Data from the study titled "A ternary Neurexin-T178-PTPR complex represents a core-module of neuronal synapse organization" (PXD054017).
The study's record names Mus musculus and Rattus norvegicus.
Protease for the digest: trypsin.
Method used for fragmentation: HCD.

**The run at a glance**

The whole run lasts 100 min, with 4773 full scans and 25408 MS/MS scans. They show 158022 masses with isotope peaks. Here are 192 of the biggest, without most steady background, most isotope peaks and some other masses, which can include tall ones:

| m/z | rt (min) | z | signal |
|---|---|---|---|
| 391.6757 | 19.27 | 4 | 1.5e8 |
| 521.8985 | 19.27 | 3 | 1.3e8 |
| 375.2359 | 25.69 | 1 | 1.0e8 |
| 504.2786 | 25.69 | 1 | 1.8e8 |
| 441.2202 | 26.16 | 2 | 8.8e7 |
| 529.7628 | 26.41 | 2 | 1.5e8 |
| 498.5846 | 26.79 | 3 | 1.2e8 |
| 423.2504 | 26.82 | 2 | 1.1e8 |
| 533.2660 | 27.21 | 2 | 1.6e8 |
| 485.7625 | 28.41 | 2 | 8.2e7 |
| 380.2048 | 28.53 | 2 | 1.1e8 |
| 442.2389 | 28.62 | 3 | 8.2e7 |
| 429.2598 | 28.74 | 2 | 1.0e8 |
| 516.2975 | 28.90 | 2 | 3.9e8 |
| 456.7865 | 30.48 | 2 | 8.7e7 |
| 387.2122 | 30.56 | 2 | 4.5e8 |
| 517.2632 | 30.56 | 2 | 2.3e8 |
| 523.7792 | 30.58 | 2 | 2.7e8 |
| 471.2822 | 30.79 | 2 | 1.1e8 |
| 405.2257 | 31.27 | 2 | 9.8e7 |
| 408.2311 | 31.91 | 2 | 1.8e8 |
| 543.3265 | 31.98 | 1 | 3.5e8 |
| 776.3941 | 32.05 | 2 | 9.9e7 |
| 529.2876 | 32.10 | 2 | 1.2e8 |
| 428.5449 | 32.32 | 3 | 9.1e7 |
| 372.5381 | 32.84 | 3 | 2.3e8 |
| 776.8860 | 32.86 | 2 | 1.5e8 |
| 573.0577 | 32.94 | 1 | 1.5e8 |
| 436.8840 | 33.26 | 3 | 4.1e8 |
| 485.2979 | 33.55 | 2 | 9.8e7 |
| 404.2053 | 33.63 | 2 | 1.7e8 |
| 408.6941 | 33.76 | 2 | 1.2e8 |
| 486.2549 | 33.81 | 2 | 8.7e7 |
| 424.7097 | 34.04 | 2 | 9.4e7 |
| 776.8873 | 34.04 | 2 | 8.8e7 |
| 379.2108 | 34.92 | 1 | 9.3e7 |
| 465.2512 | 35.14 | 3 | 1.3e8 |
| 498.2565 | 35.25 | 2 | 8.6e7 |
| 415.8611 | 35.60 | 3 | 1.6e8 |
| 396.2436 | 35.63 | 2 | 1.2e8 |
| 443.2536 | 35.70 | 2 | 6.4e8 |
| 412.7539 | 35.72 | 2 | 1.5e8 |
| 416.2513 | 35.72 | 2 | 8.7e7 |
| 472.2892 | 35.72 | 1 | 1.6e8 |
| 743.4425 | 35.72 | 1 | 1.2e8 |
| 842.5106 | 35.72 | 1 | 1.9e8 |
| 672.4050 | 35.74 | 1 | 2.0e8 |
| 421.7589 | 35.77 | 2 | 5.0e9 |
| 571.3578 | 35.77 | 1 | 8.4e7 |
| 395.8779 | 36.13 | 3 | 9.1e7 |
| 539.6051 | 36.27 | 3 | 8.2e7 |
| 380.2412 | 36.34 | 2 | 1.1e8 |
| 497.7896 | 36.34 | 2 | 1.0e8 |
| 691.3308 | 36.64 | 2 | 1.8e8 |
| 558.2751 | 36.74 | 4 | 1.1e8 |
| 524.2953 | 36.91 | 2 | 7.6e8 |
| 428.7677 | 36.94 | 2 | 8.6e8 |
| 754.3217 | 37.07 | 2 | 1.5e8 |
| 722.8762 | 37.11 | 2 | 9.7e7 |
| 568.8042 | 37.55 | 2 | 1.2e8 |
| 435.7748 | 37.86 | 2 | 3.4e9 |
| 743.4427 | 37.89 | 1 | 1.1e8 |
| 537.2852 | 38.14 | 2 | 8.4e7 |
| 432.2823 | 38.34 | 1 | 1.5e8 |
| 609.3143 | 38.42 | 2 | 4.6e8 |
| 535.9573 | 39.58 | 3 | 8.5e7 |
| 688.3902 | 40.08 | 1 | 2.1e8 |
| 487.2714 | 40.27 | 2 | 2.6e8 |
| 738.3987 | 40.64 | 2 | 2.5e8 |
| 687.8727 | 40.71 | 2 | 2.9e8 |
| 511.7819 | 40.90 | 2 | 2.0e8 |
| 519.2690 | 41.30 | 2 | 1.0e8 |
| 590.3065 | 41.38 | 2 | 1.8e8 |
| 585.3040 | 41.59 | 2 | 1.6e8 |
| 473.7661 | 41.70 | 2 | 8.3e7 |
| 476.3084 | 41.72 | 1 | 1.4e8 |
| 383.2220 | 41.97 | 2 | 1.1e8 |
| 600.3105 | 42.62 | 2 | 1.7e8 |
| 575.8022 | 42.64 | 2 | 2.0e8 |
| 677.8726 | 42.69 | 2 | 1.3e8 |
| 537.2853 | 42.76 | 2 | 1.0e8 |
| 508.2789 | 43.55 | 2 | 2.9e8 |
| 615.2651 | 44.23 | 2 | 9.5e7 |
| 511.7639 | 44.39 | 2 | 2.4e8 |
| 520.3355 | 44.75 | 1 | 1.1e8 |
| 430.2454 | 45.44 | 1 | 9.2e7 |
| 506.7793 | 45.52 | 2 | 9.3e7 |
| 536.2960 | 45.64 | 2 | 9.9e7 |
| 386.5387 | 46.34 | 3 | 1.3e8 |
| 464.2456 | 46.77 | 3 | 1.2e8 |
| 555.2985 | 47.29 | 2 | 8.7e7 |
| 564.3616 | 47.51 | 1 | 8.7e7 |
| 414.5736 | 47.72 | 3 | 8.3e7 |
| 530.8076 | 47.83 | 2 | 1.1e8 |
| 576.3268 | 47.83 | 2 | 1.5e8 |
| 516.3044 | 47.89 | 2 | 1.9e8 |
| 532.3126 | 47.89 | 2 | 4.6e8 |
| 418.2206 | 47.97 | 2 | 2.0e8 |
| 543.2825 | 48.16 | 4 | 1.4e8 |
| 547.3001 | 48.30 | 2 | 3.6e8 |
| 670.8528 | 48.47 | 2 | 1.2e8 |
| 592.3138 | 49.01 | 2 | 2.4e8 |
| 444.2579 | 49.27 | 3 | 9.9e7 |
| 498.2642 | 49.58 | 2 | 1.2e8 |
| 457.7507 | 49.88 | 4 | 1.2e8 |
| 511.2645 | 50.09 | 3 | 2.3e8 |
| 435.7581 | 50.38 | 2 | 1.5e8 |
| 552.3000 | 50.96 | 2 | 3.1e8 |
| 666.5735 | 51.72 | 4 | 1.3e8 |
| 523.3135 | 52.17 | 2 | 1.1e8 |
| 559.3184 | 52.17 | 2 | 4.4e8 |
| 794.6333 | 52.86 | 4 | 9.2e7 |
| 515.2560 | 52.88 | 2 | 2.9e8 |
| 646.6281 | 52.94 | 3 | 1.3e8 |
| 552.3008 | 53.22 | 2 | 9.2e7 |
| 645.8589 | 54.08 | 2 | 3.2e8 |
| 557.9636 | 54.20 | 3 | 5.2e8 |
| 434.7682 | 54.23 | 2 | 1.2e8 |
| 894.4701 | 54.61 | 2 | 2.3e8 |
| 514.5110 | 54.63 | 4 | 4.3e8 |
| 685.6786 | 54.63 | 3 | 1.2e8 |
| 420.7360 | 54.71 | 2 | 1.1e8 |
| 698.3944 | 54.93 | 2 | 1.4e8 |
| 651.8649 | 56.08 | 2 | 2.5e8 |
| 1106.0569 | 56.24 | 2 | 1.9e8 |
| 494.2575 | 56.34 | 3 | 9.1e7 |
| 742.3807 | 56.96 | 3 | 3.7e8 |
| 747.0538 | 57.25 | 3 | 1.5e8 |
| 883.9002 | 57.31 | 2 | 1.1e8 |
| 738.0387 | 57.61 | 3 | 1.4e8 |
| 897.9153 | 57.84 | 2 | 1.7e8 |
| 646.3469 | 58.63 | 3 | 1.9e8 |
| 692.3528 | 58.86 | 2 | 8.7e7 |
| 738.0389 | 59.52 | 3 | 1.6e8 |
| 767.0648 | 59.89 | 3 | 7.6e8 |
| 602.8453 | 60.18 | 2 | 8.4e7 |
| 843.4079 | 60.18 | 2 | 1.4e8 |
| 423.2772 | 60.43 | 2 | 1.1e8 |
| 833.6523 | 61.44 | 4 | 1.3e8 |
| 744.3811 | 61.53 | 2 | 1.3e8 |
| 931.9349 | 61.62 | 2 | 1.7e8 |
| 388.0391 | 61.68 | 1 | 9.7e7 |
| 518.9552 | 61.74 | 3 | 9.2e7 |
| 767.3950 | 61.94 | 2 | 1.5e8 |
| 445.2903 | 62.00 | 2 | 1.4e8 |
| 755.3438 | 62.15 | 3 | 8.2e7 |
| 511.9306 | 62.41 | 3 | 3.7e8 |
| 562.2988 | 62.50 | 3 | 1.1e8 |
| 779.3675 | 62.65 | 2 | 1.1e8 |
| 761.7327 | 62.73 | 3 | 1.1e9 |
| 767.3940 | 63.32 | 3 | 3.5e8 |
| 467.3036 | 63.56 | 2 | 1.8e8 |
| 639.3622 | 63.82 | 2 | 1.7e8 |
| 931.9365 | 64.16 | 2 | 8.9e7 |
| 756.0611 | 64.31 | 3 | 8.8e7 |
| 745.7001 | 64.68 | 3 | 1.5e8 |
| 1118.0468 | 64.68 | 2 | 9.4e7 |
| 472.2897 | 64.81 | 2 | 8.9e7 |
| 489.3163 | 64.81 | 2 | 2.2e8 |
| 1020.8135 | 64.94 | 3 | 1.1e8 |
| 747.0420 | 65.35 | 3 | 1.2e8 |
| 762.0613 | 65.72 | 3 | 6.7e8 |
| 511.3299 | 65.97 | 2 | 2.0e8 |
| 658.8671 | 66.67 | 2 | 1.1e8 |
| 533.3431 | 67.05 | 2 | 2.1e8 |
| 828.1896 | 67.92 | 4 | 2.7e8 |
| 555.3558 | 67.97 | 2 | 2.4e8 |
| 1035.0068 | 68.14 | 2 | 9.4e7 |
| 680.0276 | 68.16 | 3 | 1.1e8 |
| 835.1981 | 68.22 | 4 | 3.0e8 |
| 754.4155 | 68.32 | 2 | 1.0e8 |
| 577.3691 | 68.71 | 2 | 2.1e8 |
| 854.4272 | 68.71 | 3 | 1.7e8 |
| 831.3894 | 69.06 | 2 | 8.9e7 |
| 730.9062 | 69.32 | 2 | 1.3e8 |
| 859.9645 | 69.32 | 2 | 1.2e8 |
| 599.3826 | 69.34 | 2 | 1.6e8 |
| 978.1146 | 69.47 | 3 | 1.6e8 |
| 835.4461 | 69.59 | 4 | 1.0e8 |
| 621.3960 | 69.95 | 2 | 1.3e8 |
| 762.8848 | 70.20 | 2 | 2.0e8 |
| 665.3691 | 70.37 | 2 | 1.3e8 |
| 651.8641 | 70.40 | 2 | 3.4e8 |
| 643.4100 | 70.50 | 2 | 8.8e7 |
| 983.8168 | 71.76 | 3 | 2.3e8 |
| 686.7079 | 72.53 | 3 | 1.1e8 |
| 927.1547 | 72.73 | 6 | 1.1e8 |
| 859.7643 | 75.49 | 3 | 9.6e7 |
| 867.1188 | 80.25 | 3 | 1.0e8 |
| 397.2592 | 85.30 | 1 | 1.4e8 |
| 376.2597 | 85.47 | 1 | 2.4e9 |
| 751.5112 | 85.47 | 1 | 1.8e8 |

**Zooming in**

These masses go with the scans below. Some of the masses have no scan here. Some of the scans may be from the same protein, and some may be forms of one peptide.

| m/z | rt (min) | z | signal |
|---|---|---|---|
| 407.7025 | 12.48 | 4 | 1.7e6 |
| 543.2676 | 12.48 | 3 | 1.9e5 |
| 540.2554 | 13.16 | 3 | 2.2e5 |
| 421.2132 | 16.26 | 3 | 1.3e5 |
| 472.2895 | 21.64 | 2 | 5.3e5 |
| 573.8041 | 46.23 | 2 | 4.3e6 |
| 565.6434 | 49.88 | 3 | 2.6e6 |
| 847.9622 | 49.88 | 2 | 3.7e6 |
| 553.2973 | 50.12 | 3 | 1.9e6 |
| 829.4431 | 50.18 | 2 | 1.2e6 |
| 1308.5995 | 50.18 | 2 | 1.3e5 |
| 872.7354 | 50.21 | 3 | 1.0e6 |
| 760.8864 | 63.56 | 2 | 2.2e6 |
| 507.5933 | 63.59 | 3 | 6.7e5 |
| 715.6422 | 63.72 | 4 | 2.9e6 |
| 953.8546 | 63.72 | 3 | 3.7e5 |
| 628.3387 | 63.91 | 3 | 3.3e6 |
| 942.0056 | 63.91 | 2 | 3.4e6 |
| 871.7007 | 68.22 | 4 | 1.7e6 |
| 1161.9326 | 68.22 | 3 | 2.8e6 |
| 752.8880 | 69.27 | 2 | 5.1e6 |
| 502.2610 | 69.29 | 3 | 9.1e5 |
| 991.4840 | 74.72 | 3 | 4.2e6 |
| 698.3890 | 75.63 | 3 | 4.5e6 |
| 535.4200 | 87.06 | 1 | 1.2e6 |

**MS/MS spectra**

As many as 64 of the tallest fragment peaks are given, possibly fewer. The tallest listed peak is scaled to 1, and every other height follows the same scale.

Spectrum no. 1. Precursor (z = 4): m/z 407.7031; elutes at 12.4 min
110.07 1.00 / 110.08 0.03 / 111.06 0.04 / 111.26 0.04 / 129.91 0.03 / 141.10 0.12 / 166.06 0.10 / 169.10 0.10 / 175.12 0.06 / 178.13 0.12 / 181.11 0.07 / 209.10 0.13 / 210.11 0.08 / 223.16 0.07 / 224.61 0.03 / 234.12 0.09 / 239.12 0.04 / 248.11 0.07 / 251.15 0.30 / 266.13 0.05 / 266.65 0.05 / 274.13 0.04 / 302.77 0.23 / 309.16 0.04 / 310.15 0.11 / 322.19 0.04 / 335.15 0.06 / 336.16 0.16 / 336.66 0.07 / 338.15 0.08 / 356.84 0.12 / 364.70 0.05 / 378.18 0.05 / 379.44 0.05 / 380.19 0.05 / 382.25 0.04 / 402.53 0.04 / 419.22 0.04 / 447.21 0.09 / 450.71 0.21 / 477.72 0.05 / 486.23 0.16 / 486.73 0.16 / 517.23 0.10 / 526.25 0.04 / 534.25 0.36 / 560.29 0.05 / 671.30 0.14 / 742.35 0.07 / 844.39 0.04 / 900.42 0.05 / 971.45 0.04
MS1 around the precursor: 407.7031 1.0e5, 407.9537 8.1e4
Proposed peptide: LHATHPAGTAHQAC[Carbamidomethyl]R
How sure: 0.99
Peak assignments: 175.12 -> y1; 335.15 -> y2; 534.25 -> y4; 671.30 -> y5; 336.16 -> y5^2; 742.35 -> y6; 248.11 -> y6^3; 900.42 -> y8; 450.71 -> y8^2; 971.45 -> y9; 486.23 -> y9^2; 356.84 -> y10^3; 402.53 -> y11^3; 379.44 -> y14^4; 251.15 -> b2; 322.19 -> b3; 560.29 -> b5; 364.70 -> b7^2; 517.23 -> y4-NH3; 477.72 -> y9-NH3^2; 526.25 -> y10-NH3^2; 223.16 -> a2; 141.10 -> internal-PA-CO; 169.10 -> internal-PA; 181.11 -> internal-HA-CO; 209.10 -> internal-HA; 239.12 -> internal-TH; 266.13 -> internal-HQ; 310.15 -> internal-HAT; 447.21 -> internal-HATH; 110.07 -> imm(H)

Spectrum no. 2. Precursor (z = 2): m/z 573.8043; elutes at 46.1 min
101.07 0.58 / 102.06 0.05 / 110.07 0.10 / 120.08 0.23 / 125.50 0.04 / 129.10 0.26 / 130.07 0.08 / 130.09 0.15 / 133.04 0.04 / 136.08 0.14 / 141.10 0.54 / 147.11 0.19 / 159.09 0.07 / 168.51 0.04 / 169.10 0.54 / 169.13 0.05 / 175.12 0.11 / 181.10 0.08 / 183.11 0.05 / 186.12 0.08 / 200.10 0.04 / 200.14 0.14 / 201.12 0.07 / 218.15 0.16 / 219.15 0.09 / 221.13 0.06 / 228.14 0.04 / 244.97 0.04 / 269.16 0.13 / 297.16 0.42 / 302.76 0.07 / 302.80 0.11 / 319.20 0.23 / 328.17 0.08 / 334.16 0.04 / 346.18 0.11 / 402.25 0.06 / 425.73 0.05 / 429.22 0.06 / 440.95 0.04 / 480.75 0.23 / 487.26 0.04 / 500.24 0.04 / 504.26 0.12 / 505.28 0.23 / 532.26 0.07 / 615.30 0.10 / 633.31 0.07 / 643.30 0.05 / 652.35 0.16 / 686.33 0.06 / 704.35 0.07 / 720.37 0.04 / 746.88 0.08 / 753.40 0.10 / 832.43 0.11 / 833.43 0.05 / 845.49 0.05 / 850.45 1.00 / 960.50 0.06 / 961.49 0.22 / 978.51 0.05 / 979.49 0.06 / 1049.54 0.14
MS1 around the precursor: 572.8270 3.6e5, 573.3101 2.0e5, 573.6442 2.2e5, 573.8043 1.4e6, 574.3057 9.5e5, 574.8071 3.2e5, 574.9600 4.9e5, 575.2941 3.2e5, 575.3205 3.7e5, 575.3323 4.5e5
Proposed peptide: PAQPTFWTAK
How sure: 0.99
Peak assignments: 147.11 -> y1; 218.15 -> y2; 319.20 -> y3; 505.28 -> y4; 652.35 -> y5; 753.40 -> y6; 850.45 -> y7; 425.73 -> y7^2; 978.51 -> y8; 1049.54 -> y9; 169.10 -> b2; 297.16 -> b3; 129.10 -> y1-H2O; 130.09 -> y1-NH3; 200.14 -> y2-H2O; 201.12 -> y2-NH3; 487.26 -> y4-H2O; 832.43 -> y7-H2O; 833.43 -> y7-NH3; 960.50 -> y8-H2O; 961.49 -> y8-NH3; 480.75 -> y8-H2O^2; 141.10 -> a2; 269.16 -> a3; 200.10 -> internal-AQ; 328.17 -> internal-PTF-H2O; 334.16 -> internal-FW; 346.18 -> internal-PTF; 532.26 -> internal-PTFW; 633.31 -> internal-PTFWT; 101.07 -> imm(Q); 120.08 -> imm(F); 159.09 -> imm(W)

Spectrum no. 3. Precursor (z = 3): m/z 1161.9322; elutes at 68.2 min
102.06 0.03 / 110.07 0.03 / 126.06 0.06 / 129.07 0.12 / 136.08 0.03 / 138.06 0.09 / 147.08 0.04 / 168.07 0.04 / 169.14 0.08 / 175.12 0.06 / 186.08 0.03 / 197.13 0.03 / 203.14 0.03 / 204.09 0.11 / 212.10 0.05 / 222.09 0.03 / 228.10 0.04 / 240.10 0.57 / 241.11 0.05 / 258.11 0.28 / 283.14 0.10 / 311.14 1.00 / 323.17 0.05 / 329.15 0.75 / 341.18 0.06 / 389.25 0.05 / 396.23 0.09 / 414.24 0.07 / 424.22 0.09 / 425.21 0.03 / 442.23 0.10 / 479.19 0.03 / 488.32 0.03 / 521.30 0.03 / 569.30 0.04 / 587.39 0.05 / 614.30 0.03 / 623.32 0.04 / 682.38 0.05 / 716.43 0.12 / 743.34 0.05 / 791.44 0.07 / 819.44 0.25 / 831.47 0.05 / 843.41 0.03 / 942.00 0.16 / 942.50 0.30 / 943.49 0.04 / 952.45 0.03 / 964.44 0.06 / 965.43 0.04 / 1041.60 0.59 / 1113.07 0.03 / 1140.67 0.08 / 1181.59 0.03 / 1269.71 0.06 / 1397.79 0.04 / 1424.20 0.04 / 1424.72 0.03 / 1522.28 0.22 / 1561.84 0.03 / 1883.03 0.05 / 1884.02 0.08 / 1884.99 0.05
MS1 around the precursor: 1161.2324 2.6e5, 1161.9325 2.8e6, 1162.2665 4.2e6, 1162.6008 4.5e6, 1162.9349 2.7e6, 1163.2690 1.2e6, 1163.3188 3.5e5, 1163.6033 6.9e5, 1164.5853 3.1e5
Proposed peptide: EQALPVGSVELHPEDPPQYQEVPLDEVVTLR
How sure: 0.90
Peak assignments: 175.12 -> y1; 389.25 -> y3; 488.32 -> y4; 587.39 -> y5; 716.43 -> y6; 831.47 -> y7; 1041.60 -> y9; 521.30 -> y9^2; 1140.67 -> y10; 1269.71 -> y11; 942.00 -> y16^2; 258.11 -> b2; 329.15 -> b3; 442.23 -> b4; 240.10 -> b2-H2O; 311.14 -> b3-H2O; 424.22 -> b4-H2O; 102.06 -> a1; 414.24 -> a4; 169.14 -> internal-PV-CO; 197.13 -> internal-PV; 323.17 -> internal-PPQ; 341.18 -> internal-PVGS; 479.19 -> internal-HPED; 569.30 -> internal-PVGSVE; 614.30 -> internal-PPQYQ; 743.34 -> internal-PPQYQE; 110.07 -> imm(H); 136.08 -> imm(Y); 942.50 -> y16^2 M+1

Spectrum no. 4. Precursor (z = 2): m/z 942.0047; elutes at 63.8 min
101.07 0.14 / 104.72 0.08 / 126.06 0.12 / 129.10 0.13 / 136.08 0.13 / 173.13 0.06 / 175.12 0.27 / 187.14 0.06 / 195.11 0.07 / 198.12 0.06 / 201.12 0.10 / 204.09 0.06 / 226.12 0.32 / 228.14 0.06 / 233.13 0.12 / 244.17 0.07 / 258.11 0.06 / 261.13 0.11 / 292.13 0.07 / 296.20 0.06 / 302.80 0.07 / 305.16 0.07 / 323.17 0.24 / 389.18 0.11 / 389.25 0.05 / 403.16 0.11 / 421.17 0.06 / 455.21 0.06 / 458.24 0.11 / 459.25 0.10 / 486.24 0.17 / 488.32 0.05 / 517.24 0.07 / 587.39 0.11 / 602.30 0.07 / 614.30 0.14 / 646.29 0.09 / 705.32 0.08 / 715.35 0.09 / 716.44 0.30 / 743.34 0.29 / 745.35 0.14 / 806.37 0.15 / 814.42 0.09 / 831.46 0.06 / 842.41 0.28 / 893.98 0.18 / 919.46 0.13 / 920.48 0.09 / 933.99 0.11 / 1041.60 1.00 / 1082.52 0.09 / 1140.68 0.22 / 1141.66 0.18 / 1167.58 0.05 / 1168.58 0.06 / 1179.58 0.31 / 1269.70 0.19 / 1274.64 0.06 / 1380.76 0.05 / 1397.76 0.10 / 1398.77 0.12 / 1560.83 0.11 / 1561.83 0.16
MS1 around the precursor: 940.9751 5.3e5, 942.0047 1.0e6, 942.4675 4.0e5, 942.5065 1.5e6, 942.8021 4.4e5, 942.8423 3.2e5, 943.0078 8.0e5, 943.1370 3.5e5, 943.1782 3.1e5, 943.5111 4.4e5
Compared with scan 3, the neutral mass is about 1600.78 Da lighter. Shared peaks include scan 3's y3, y4, y5, y6, y7, y9, y10 and y11.
Proposed peptide: PPQYQEVPLDEVVTLR
How sure: 0.99
Peak assignments: 175.12 -> y1; 389.25 -> y3; 488.32 -> y4; 587.39 -> y5; 716.44 -> y6; 831.46 -> y7; 1041.60 -> y9; 1140.68 -> y10; 1269.70 -> y11; 1397.76 -> y12; 1560.83 -> y13; 195.11 -> b2; 323.17 -> b3; 486.24 -> b4; 614.30 -> b5; 743.34 -> b6; 842.41 -> b7; 1167.58 -> b10; 814.42 -> y7-NH3; 305.16 -> b3-H2O; 458.24 -> a4; 173.13 -> internal-VT-CO; 198.12 -> internal-PQ-CO; 201.12 -> internal-VT; 226.12 -> internal-PQ; 258.11 -> internal-QE; 292.13 -> internal-QY; 389.18 -> internal-PQY; 403.16 -> internal-YQE-H2O; 421.17 -> internal-YQE; 455.21 -> internal-PLDE; 517.24 -> internal-PQYQ; 646.29 -> internal-PQYQE; 745.35 -> internal-PQYQEV; 101.07 -> imm(Q); 136.08 -> imm(Y); 1168.58 -> b10 M+1; 1398.77 -> y12 M+1; 1561.83 -> y13 M+1

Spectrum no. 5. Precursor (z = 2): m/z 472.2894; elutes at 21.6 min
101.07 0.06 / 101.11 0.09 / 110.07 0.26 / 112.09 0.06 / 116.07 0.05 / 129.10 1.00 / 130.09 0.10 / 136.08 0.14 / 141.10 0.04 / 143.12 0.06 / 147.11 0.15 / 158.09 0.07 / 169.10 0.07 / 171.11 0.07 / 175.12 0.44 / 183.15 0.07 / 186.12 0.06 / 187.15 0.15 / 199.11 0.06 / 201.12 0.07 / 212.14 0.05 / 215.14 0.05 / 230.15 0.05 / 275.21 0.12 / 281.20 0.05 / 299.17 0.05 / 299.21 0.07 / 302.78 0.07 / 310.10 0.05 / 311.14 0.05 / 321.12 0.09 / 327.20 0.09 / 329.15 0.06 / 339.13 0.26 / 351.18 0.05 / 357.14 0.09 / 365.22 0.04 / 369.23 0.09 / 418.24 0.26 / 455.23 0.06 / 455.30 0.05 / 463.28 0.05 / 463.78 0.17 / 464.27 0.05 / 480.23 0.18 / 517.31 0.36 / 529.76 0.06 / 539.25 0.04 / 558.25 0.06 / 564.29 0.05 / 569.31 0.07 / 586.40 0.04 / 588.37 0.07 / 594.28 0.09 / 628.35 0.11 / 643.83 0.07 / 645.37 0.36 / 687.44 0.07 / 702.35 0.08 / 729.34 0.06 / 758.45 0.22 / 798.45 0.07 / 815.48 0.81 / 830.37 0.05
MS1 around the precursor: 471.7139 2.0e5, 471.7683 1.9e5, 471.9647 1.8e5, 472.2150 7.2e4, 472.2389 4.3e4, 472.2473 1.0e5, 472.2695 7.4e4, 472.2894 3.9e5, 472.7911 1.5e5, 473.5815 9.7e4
Proposed peptide: KGLQVTAAR
How sure: 0.99
Peak assignments: 175.12 -> y1; 418.24 -> y4; 517.31 -> y5; 645.37 -> y6; 758.45 -> y7; 815.48 -> y8; 186.12 -> b2; 299.21 -> b3; 158.09 -> y1-NH3; 628.35 -> y6-NH3; 798.45 -> y8-NH3; 169.10 -> b2-NH3; 281.20 -> b3-H2O; 101.11 -> a1; 463.28 -> p-H2O^2; 463.78 -> p-NH3^2; 143.12 -> internal-GL-CO; 171.11 -> internal-GL; 201.12 -> internal-VT; 299.17 -> internal-GLQ; 101.07 -> imm(Q); 112.09 -> imm(R-NH3)

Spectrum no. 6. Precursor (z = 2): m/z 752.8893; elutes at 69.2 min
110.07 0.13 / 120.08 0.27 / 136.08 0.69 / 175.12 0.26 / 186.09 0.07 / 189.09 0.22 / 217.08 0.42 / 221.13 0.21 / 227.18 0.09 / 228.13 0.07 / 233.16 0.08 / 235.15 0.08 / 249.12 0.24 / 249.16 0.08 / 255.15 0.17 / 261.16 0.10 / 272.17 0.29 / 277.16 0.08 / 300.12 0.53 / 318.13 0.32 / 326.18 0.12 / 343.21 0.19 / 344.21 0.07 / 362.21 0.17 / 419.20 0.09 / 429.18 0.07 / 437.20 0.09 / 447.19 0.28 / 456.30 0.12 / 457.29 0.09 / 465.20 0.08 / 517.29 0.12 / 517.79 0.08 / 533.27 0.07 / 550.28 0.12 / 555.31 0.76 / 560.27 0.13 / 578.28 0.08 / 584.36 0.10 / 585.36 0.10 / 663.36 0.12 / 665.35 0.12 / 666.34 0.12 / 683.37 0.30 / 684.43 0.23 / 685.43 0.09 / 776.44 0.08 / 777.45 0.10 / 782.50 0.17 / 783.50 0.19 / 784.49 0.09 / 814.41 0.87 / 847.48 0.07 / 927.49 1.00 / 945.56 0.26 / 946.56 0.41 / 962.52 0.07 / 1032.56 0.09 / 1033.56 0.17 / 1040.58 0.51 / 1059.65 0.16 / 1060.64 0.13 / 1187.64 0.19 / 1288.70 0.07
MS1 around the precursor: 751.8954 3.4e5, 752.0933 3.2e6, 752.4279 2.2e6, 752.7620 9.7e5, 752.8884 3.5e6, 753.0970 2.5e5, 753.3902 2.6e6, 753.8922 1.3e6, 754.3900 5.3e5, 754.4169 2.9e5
Proposed peptide: SETFLLMQPWPR
How sure: 0.99
Peak assignments: 175.12 -> y1; 272.17 -> y2; 555.31 -> y4; 683.37 -> y5; 814.41 -> y6; 927.49 -> y7; 1040.58 -> y8; 1187.64 -> y9; 1288.70 -> y10; 217.08 -> b2; 318.13 -> b3; 465.20 -> b4; 578.28 -> b5; 255.15 -> y2-NH3; 666.34 -> y5-NH3; 300.12 -> b3-H2O; 447.19 -> b4-H2O; 560.27 -> b5-H2O; 189.09 -> a2; 221.13 -> internal-TF-CO; 227.18 -> internal-LL; 233.16 -> internal-FL-CO; 249.12 -> internal-TF; 261.16 -> internal-FL; 362.21 -> internal-TFL; 120.08 -> imm(F)
Probable second peptide in the scan: NQHGLLLANAYIYVVQLPAR, 3+, precursor 751.76. Ions: 343.21 -> y3; 456.30 -> y4; 584.36 -> y5; 663.36 -> b6; 782.50 -> y7; 847.48 -> b8; 945.56 -> y8; 1032.56 -> b10

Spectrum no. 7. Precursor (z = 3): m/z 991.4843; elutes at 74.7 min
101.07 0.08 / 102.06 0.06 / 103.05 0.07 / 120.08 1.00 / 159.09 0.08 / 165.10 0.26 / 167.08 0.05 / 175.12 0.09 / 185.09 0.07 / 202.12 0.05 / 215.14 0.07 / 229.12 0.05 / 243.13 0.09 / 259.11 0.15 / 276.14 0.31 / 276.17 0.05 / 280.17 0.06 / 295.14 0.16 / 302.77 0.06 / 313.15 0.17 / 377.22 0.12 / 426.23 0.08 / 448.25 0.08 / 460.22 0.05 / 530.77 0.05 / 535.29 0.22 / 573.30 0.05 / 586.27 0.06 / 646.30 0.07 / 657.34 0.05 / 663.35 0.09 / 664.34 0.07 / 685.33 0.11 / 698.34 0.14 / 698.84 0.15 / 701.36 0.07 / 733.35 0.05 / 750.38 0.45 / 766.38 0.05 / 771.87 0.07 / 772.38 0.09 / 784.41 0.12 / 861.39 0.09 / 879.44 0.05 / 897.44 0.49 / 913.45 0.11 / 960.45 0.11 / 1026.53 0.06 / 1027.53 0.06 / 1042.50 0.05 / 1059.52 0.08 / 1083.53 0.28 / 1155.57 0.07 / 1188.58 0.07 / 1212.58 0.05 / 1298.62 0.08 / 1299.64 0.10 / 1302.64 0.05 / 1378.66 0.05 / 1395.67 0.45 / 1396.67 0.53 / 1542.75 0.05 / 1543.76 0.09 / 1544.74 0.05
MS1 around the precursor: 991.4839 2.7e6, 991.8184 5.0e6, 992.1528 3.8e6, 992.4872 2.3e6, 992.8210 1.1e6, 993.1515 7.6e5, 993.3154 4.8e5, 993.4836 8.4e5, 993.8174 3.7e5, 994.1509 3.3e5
Proposed peptide: FQPSLGAC[Carbamidomethyl]VVELEFPSQWFSQSATTR
How sure: 0.99
Peak assignments: 175.12 -> y1; 276.17 -> y2; 377.22 -> y3; 448.25 -> y4; 535.29 -> y5; 663.35 -> y6; 750.38 -> y7; 897.44 -> y8; 1083.53 -> y9; 1298.62 -> y11; 1395.67 -> y12; 698.34 -> y12^2; 1542.75 -> y13; 771.87 -> y13^2; 276.14 -> b2; 460.22 -> b4; 573.30 -> b5; 701.36 -> b7; 861.39 -> b8; 960.45 -> b9; 1059.52 -> b10; 1188.58 -> b11; 733.35 -> y7-NH3; 879.44 -> y8-H2O; 1378.66 -> y12-NH3; 259.11 -> b2-NH3; 1042.50 -> b10-NH3; 167.08 -> internal-PS-H2O; 185.09 -> internal-PS; 215.14 -> internal-EL-CO; 229.12 -> internal-VE; 243.13 -> internal-EL; 295.14 -> internal-QPS-H2O; 313.15 -> internal-QPS; 426.23 -> internal-QPSL; 586.27 -> internal-PSLGAC[Carbamidomethyl]; 646.30 -> internal-PSQWF; 101.07 -> imm(Q); 102.06 -> imm(E); 120.08 -> imm(F); 159.09 -> imm(W); 698.84 -> y12^2 M+1; 772.38 -> y13^2 M+1; 1396.67 -> y12 M+1; 1543.76 -> y13 M+1

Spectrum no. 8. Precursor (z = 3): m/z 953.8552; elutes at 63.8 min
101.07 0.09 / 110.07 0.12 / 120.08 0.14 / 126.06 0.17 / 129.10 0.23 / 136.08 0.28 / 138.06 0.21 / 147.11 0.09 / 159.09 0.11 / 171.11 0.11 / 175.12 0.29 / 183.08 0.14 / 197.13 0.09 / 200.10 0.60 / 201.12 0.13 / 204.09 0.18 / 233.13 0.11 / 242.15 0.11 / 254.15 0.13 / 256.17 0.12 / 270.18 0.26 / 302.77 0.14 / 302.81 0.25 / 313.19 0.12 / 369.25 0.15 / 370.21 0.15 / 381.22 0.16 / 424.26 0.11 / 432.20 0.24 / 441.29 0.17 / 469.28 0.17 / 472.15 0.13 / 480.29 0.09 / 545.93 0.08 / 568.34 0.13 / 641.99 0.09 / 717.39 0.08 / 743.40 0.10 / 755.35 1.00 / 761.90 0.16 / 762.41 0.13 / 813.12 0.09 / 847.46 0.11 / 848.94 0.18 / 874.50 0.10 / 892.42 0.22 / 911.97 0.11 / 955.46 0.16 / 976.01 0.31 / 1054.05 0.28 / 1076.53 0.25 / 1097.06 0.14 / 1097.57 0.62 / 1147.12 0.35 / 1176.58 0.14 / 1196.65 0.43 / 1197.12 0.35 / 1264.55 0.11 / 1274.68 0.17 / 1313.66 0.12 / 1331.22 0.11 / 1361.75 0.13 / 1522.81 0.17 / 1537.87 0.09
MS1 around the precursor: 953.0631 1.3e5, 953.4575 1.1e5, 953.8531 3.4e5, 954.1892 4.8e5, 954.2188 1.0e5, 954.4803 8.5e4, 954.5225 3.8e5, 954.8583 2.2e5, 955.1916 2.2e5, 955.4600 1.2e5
Proposed peptide: AQLGVVVSGVGAEGLPLHVALHPPEPC[Carbamidomethyl]R
How sure: 0.90
Peak assignments: 175.12 -> y1; 432.20 -> y3; 755.35 -> y6; 892.42 -> y7; 1076.53 -> y9; 1522.81 -> y13; 761.90 -> y13^2; 1097.06 -> y21^2; 200.10 -> b2; 313.19 -> b3; 370.21 -> b4; 469.28 -> b5; 568.34 -> b6; 183.08 -> b2-NH3; 256.17 -> internal-GVV; 270.18 -> internal-LGV; 369.25 -> internal-LGVV; 101.07 -> imm(Q); 110.07 -> imm(H)

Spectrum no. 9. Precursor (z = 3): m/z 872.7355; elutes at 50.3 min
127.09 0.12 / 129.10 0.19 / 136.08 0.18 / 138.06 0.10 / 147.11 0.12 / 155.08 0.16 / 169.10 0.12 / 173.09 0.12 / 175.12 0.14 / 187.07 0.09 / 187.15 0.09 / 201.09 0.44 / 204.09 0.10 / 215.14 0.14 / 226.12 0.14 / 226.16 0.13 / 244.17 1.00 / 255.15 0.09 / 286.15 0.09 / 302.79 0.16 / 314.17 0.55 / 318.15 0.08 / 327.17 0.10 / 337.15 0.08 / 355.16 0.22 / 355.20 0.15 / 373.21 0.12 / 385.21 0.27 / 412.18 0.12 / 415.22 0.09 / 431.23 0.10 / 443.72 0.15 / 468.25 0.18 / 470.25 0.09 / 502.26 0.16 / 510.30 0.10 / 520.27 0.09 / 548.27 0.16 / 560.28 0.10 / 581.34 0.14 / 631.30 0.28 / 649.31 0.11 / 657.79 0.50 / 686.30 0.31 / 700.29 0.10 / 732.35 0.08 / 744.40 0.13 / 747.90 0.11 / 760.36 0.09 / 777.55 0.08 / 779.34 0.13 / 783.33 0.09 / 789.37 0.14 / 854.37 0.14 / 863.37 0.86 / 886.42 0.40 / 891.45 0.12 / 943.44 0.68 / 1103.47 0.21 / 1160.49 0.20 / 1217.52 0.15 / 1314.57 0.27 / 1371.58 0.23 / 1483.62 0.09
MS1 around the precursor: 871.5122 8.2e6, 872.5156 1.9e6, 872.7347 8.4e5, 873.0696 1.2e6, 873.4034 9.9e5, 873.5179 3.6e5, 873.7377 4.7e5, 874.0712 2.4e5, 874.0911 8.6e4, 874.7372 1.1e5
Proposed peptide: AELAYTLEPAGEGPGGC[Carbamidomethyl]GPGTEEEPK
How sure: 0.99
Peak assignments: 147.11 -> y1; 244.17 -> y2; 373.21 -> y3; 502.26 -> y4; 631.30 -> y5; 732.35 -> y6; 789.37 -> y7; 886.42 -> y8; 443.72 -> y8^2; 943.44 -> y9; 1103.47 -> y10; 1160.49 -> y11; 1217.52 -> y12; 1314.57 -> y13; 657.79 -> y13^2; 1371.58 -> y14; 686.30 -> y14^2; 863.37 -> y18^2; 201.09 -> b2; 314.17 -> b3; 385.21 -> b4; 548.27 -> b5; 649.31 -> b6; 891.45 -> b8; 129.10 -> y1-H2O; 226.16 -> y2-H2O; 355.20 -> y3-H2O; 1483.62 -> y15-NH3; 854.37 -> y18-H2O^2; 744.40 -> b7-H2O; 173.09 -> a2; 127.09 -> internal-GP-CO; 155.08 -> internal-GP; 169.10 -> internal-PA; 187.07 -> internal-GE; 187.15 -> internal-TL-CO; 215.14 -> internal-TL; 226.12 -> internal-PAG; 412.18 -> internal-PAGEG; 136.08 -> imm(Y)

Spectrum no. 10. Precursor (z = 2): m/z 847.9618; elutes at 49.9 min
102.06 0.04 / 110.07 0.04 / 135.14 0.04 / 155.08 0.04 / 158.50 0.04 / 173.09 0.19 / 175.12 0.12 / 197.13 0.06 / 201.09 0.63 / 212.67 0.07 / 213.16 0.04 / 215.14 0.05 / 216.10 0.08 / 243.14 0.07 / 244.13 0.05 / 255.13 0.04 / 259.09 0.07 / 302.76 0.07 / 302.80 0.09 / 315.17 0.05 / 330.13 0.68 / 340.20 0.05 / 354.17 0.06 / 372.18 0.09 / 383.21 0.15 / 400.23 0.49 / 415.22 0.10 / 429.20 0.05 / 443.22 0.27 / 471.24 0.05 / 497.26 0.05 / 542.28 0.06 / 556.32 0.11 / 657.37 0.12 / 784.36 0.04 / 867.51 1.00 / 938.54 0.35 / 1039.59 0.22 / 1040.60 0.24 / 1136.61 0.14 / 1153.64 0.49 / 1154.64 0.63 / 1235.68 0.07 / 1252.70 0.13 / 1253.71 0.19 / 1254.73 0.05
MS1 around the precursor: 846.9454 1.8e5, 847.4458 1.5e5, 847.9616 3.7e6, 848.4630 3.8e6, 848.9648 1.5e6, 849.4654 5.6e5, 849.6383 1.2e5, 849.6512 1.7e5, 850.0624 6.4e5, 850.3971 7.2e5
Proposed peptide: AEELVNTAPLTGVPQR
How sure: 0.99
Peak assignments: 175.12 -> y1; 400.23 -> y3; 556.32 -> y5; 657.37 -> y6; 867.51 -> y8; 938.54 -> y9; 1039.59 -> y10; 1153.64 -> y11; 1252.70 -> y12; 201.09 -> b2; 330.13 -> b3; 443.22 -> b4; 542.28 -> b5; 383.21 -> y3-NH3; 1136.61 -> y11-NH3; 1235.68 -> y12-NH3; 173.09 -> a2; 415.22 -> a4; 197.13 -> internal-VP; 213.16 -> internal-LV; 215.14 -> internal-LT; 216.10 -> internal-NT; 243.14 -> internal-EL; 259.09 -> internal-EE; 354.17 -> internal-EEL-H2O; 372.18 -> internal-EEL; 102.06 -> imm(E); 1040.60 -> y10 M+1; 1154.64 -> y11 M+1; 1253.71 -> y12 M+1

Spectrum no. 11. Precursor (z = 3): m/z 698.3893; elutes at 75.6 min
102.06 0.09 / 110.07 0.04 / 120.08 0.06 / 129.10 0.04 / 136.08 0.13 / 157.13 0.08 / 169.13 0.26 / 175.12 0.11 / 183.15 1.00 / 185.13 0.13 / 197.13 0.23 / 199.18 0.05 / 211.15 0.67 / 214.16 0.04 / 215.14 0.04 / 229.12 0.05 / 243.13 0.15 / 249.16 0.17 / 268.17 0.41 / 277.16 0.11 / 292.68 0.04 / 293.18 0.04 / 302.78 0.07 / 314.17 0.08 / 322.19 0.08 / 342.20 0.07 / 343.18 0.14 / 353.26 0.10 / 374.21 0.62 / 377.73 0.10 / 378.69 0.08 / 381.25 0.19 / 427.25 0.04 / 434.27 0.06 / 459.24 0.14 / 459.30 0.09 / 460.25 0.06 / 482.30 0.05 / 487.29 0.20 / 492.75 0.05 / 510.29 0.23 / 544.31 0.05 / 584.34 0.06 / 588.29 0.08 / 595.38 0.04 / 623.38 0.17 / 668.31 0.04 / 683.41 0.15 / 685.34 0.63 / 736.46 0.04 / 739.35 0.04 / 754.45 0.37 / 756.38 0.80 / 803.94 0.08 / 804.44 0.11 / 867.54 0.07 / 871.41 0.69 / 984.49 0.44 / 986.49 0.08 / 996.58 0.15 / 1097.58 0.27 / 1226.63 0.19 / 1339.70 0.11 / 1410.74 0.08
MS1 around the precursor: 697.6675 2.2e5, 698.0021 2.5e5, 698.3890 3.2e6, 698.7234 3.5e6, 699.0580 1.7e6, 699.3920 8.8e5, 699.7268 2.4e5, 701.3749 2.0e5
Proposed peptide: PIYLPVALELLDAPEHFR
How sure: 0.99
Peak assignments: 175.12 -> y1; 322.19 -> y2; 588.29 -> y4; 685.34 -> y5; 343.18 -> y5^2; 756.38 -> y6; 378.69 -> y6^2; 871.41 -> y7; 984.49 -> y8; 492.75 -> y8^2; 1097.58 -> y9; 1226.63 -> y10; 1339.70 -> y11; 1410.74 -> y12; 803.94 -> y14^2; 211.15 -> b2; 374.21 -> b3; 487.29 -> b4; 584.34 -> b5; 683.41 -> b6; 754.45 -> b7; 867.54 -> b8; 996.58 -> b9; 668.31 -> y5-NH3; 739.35 -> y6-NH3; 183.15 -> a2; 459.30 -> a4; 157.13 -> internal-AL-CO; 169.13 -> internal-PV-CO; 185.13 -> internal-AL; 197.13 -> internal-PV; 215.14 -> internal-LE-CO; 229.12 -> internal-LD; 243.13 -> internal-LE; 249.16 -> internal-IY-CO; 268.17 -> internal-PVA; 277.16 -> internal-IY; 314.17 -> internal-ALE; 342.20 -> internal-LLD; 381.25 -> internal-LPVA; 427.25 -> internal-ALEL; 510.29 -> internal-PVALE; 623.38 -> internal-PVALEL; 102.06 -> imm(E); 110.07 -> imm(H); 120.08 -> imm(F); 136.08 -> imm(Y)

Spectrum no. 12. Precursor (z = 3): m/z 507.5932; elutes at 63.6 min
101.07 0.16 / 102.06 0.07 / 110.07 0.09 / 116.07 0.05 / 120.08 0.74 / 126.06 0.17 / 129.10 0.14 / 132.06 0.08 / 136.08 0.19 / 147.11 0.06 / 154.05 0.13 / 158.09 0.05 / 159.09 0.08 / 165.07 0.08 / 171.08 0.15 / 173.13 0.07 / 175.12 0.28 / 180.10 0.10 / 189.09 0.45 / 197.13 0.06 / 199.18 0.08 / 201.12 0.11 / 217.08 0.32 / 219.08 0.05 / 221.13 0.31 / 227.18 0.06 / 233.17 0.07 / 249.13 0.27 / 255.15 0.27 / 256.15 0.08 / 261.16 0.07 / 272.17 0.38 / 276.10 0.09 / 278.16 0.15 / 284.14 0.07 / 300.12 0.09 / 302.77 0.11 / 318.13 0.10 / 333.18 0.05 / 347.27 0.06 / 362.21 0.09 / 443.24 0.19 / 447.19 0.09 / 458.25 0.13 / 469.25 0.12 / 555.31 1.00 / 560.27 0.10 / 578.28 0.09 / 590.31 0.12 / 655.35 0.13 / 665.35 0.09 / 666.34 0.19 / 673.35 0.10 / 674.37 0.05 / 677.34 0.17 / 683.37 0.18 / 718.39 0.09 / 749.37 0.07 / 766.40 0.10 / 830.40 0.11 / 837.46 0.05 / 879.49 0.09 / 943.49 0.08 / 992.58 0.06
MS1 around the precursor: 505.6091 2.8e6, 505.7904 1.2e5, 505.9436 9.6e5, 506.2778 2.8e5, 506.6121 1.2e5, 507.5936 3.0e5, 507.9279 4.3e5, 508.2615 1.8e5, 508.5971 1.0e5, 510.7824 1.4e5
Relative to scan 6, the neutral mass is about 15.99 Da heavier. The peaks in common include scan 6's b2, b3, b5, y1, y2, y4 and y5. Moved by the same mass: that scan's y6 to 830.40, y7 to 943.49.
Proposed peptide: SETFLLM[Oxidation]QPWPR
How sure: 0.99
Peak assignments: 175.12 -> y1; 272.17 -> y2; 458.25 -> y3; 555.31 -> y4; 278.16 -> y4^2; 683.37 -> y5; 830.40 -> y6; 943.49 -> y7; 217.08 -> b2; 318.13 -> b3; 578.28 -> b5; 158.09 -> y1-NH3; 255.15 -> y2-NH3; 666.34 -> y5-NH3; 766.40 -> y6-CH4SO; 879.49 -> y7-CH4SO; 992.58 -> y8-CH4SO; 300.12 -> b3-H2O; 447.19 -> b4-H2O; 560.27 -> b5-H2O; 673.35 -> b6-H2O; 189.09 -> a2; 199.18 -> internal-LL-CO; 221.13 -> internal-TF-CO; 227.18 -> internal-LL; 233.17 -> internal-FL-CO; 249.13 -> internal-TF; 256.15 -> internal-PW-CO; 261.16 -> internal-FL; 276.10 -> internal-M[Oxidation]Q; 284.14 -> internal-PW; 362.21 -> internal-TFL; 101.07 -> imm(Q); 102.06 -> imm(E); 120.08 -> imm(F); 159.09 -> imm(W)

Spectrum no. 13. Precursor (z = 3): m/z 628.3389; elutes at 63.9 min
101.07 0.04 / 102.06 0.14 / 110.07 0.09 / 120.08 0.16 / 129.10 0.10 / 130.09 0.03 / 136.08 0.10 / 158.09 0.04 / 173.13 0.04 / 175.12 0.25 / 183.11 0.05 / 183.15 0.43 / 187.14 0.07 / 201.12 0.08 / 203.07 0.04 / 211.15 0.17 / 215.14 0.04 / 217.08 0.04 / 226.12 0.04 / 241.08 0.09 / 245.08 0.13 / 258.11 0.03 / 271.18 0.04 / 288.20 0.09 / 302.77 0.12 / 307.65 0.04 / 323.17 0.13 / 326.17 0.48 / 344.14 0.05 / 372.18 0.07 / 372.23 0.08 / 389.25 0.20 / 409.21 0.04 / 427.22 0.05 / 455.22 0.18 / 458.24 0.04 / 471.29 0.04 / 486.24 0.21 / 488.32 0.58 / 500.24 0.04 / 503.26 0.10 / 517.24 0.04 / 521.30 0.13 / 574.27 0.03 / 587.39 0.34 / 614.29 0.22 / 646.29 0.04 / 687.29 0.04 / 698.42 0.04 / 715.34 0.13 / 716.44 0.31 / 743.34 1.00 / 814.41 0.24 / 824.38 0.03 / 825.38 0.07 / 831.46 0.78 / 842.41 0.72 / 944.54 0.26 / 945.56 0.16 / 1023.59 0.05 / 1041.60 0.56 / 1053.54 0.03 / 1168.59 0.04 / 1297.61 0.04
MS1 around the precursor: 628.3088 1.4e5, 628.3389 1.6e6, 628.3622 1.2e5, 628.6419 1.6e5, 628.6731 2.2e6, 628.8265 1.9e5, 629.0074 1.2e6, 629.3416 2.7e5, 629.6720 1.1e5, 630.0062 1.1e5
Same neutral mass as scan 4, in a different charge state and at about the same time. Shared peaks include that scan's b6, b7, y1, y3, y4, y5, y7 and y9.
Proposed peptide: PPQYQEVPLDEVVTLR
How sure: 0.99
Peak assignments: 175.12 -> y1; 288.20 -> y2; 389.25 -> y3; 488.32 -> y4; 587.39 -> y5; 831.46 -> y7; 944.54 -> y8; 1041.60 -> y9; 521.30 -> y9^2; 323.17 -> b3; 486.24 -> b4; 614.29 -> b5; 743.34 -> b6; 842.41 -> b7; 158.09 -> y1-NH3; 271.18 -> y2-NH3; 372.23 -> y3-NH3; 471.29 -> y4-NH3; 698.42 -> y6-H2O; 1023.59 -> y9-H2O; 825.38 -> b7-NH3; 715.34 -> a6; 814.41 -> a7; 173.13 -> internal-VT-CO; 183.11 -> internal-VT-H2O; 183.15 -> internal-PL-CO; 187.14 -> internal-TL-CO; 201.12 -> internal-VT; 211.15 -> internal-PL; 215.14 -> internal-TL; 217.08 -> internal-DE-CO; 226.12 -> internal-PQ; 245.08 -> internal-DE; 258.11 -> internal-QE; 326.17 -> internal-EVP; 344.14 -> internal-DEV; 455.22 -> internal-PLDE; 646.29 -> internal-PQYQE; 101.07 -> imm(Q); 102.06 -> imm(E); 136.08 -> imm(Y)

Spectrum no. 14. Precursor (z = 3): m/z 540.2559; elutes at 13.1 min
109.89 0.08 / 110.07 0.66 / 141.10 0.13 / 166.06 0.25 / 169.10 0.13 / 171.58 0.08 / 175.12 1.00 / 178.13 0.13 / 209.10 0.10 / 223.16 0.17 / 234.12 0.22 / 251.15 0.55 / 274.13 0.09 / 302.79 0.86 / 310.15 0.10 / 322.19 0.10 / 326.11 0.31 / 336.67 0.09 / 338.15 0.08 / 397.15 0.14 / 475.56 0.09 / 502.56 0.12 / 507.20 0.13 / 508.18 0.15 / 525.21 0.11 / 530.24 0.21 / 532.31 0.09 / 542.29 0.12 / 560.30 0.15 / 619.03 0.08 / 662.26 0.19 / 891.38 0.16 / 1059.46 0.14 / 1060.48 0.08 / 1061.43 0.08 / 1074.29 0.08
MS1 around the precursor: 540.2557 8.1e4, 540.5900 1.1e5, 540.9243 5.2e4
Relative to scan 1, the neutral mass is about 9.04 Da lighter. Shared peaks include scan 1's b2, b3, b5 and y1. Moved by the same mass: scan 1's y2 to 326.11, y4 to 525.21, y5 to 662.26, y8 to 891.38.
Proposed peptide: LHATHPAGTAHQAC[Trioxidation]R
How sure: 0.90
Peak assignments: 175.12 -> y1; 326.11 -> y2; 397.15 -> y3; 525.21 -> y4; 662.26 -> y5; 891.38 -> y8; 1059.46 -> y10; 530.24 -> y10^2; 502.56 -> y14^3; 251.15 -> b2; 322.19 -> b3; 560.30 -> b5; 507.20 -> y4-H2O; 508.18 -> y4-NH3; 542.29 -> b5-H2O; 223.16 -> a2; 141.10 -> internal-PA-CO; 169.10 -> internal-PA; 209.10 -> internal-HA; 310.15 -> internal-HAT; 110.07 -> imm(H)

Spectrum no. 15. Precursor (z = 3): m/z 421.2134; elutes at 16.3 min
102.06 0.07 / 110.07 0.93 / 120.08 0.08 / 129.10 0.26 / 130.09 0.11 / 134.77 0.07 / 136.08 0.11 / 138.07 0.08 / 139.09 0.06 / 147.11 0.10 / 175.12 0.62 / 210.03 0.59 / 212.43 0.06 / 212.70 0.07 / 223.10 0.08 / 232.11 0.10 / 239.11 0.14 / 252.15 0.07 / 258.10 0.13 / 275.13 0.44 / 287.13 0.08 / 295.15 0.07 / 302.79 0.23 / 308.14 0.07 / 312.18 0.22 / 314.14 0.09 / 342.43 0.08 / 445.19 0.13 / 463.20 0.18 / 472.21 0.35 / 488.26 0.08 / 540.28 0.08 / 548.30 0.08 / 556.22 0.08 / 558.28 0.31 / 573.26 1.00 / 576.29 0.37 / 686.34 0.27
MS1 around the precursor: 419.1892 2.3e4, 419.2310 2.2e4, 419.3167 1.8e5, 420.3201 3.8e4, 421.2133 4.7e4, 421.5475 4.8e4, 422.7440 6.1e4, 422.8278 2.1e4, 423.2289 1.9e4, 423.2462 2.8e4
Proposed peptide: HHTSLITC[Carbamidomethyl]HR
How sure: 0.99
Peak assignments: 175.12 -> y1; 312.18 -> y2; 472.21 -> y3; 573.26 -> y4; 287.13 -> y4^2; 686.34 -> y5; 275.13 -> b2; 138.07 -> b2^2; 463.20 -> b4; 232.11 -> b4^2; 576.29 -> b5; 295.15 -> y2-NH3; 556.22 -> y4-NH3; 445.19 -> b4-H2O; 223.10 -> b4-H2O^2; 558.28 -> b5-H2O; 548.30 -> a5; 239.11 -> internal-HT; 110.07 -> imm(H)

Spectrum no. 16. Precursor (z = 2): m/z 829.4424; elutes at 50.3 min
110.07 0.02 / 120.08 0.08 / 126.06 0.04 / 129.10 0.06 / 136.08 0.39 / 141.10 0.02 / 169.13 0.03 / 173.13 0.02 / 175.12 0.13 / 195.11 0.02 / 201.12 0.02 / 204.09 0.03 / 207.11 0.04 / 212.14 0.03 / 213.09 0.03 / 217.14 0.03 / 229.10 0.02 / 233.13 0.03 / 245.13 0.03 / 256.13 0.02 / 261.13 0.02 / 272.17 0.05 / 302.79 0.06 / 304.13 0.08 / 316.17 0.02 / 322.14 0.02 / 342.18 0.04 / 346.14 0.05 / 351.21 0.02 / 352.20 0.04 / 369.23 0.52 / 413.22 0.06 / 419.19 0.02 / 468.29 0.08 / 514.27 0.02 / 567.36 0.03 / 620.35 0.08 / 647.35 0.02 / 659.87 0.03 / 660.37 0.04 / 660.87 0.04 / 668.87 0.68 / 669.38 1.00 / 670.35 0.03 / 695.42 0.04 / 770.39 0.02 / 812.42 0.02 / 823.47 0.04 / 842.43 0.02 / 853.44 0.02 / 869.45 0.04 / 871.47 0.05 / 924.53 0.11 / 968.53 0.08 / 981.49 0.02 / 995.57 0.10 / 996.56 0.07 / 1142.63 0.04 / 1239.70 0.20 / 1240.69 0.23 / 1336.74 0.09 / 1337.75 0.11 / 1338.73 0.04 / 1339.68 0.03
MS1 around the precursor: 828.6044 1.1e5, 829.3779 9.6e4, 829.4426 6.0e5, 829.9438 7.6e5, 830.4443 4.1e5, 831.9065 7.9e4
Proposed peptide: ASYPPFATQQVVPPR
How sure: 0.99
Peak assignments: 175.12 -> y1; 272.17 -> y2; 369.23 -> y3; 468.29 -> y4; 567.36 -> y5; 695.42 -> y6; 823.47 -> y7; 924.53 -> y8; 995.57 -> y9; 1142.63 -> y10; 1239.70 -> y11; 620.35 -> y11^2; 1336.74 -> y12; 668.87 -> y12^2; 322.14 -> b3; 419.19 -> b4; 351.21 -> y3-H2O; 352.20 -> y3-NH3; 659.87 -> y12-H2O^2; 660.37 -> y12-NH3^2; 304.13 -> b3-H2O; 195.11 -> internal-PP; 217.14 -> internal-PF-CO; 233.13 -> internal-YP-CO; 245.13 -> internal-PF; 261.13 -> internal-YP; 316.17 -> internal-PFA; 342.18 -> internal-PPF; 413.22 -> internal-PPFA; 514.27 -> internal-PPFAT; 120.08 -> imm(F); 136.08 -> imm(Y); 660.87 -> y12-NH3^2 M+1; 669.38 -> y12^2 M+1; 1337.75 -> y12 M+1

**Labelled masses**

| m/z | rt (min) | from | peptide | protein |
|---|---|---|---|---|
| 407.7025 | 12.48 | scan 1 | LHATHPAGTAHQAC[Carbamidomethyl]R | Tmem132a |
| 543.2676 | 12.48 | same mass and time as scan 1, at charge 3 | LHATHPAGTAHQAC[Carbamidomethyl]R | Tmem132a |
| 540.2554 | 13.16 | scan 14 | LHATHPAGTAHQAC[Trioxidation]R | Tmem132a |
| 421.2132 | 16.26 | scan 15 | HHTSLITC[Carbamidomethyl]HR | Tmem132a |
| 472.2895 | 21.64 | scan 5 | KGLQVTAAR | Tmem132a |
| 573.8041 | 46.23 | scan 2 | PAQPTFWTAK | Tmem132a |
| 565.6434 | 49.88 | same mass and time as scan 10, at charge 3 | AEELVNTAPLTGVPQR | Tmem132a |
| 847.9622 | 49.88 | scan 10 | AEELVNTAPLTGVPQR | Tmem132a |
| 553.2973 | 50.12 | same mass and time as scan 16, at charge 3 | ASYPPFATQQVVPPR | Tmem132a |
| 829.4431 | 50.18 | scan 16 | ASYPPFATQQVVPPR | Tmem132a |
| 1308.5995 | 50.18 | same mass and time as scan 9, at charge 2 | AELAYTLEPAGEGPGGC[Carbamidomethyl]GPGTEEEPK | Tmem132a |
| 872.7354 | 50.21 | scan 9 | AELAYTLEPAGEGPGGC[Carbamidomethyl]GPGTEEEPK | Tmem132a |
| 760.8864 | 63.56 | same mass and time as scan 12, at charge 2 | SETFLLM[Oxidation]QPWPR | Tmem132a |
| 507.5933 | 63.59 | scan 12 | SETFLLM[Oxidation]QPWPR | Tmem132a |
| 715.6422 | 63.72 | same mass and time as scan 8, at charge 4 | AQLGVVVSGVGAEGLPLHVALHPPEPC[Carbamidomethyl]R | a variant or close relative of Tmem132a |
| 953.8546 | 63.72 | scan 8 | AQLGVVVSGVGAEGLPLHVALHPPEPC[Carbamidomethyl]R | a variant or close relative of Tmem132a |
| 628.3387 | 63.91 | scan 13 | PPQYQEVPLDEVVTLR | a variant or close relative of Tmem132a |
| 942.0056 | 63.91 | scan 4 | PPQYQEVPLDEVVTLR | a variant or close relative of Tmem132a |
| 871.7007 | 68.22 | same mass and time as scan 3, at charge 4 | EQALPVGSVELHPEDPPQYQEVPLDEVVTLR | a variant or close relative of Tmem132a |
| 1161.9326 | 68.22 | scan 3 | EQALPVGSVELHPEDPPQYQEVPLDEVVTLR | a variant or close relative of Tmem132a |
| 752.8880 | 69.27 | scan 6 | SETFLLMQPWPR | Tmem132a |
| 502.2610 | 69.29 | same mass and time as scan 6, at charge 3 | SETFLLMQPWPR | Tmem132a |
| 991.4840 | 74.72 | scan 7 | FQPSLGAC[Carbamidomethyl]VVELEFPSQWFSQSATTR | Tmem132a (or a close relative) |
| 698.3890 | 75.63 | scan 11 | PIYLPVALELLDAPEHFR | Tmem132a |
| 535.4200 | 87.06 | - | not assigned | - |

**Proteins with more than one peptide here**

- Scans 1, 2, 3, 4, 5, 6, 7, 8, 9, 10, 11, 12, 13, 14, 15 and 16: 13 peptides of Transmembrane protein 132A (Tmem132a, Q80WF4, Rattus norvegicus) or of its close relatives.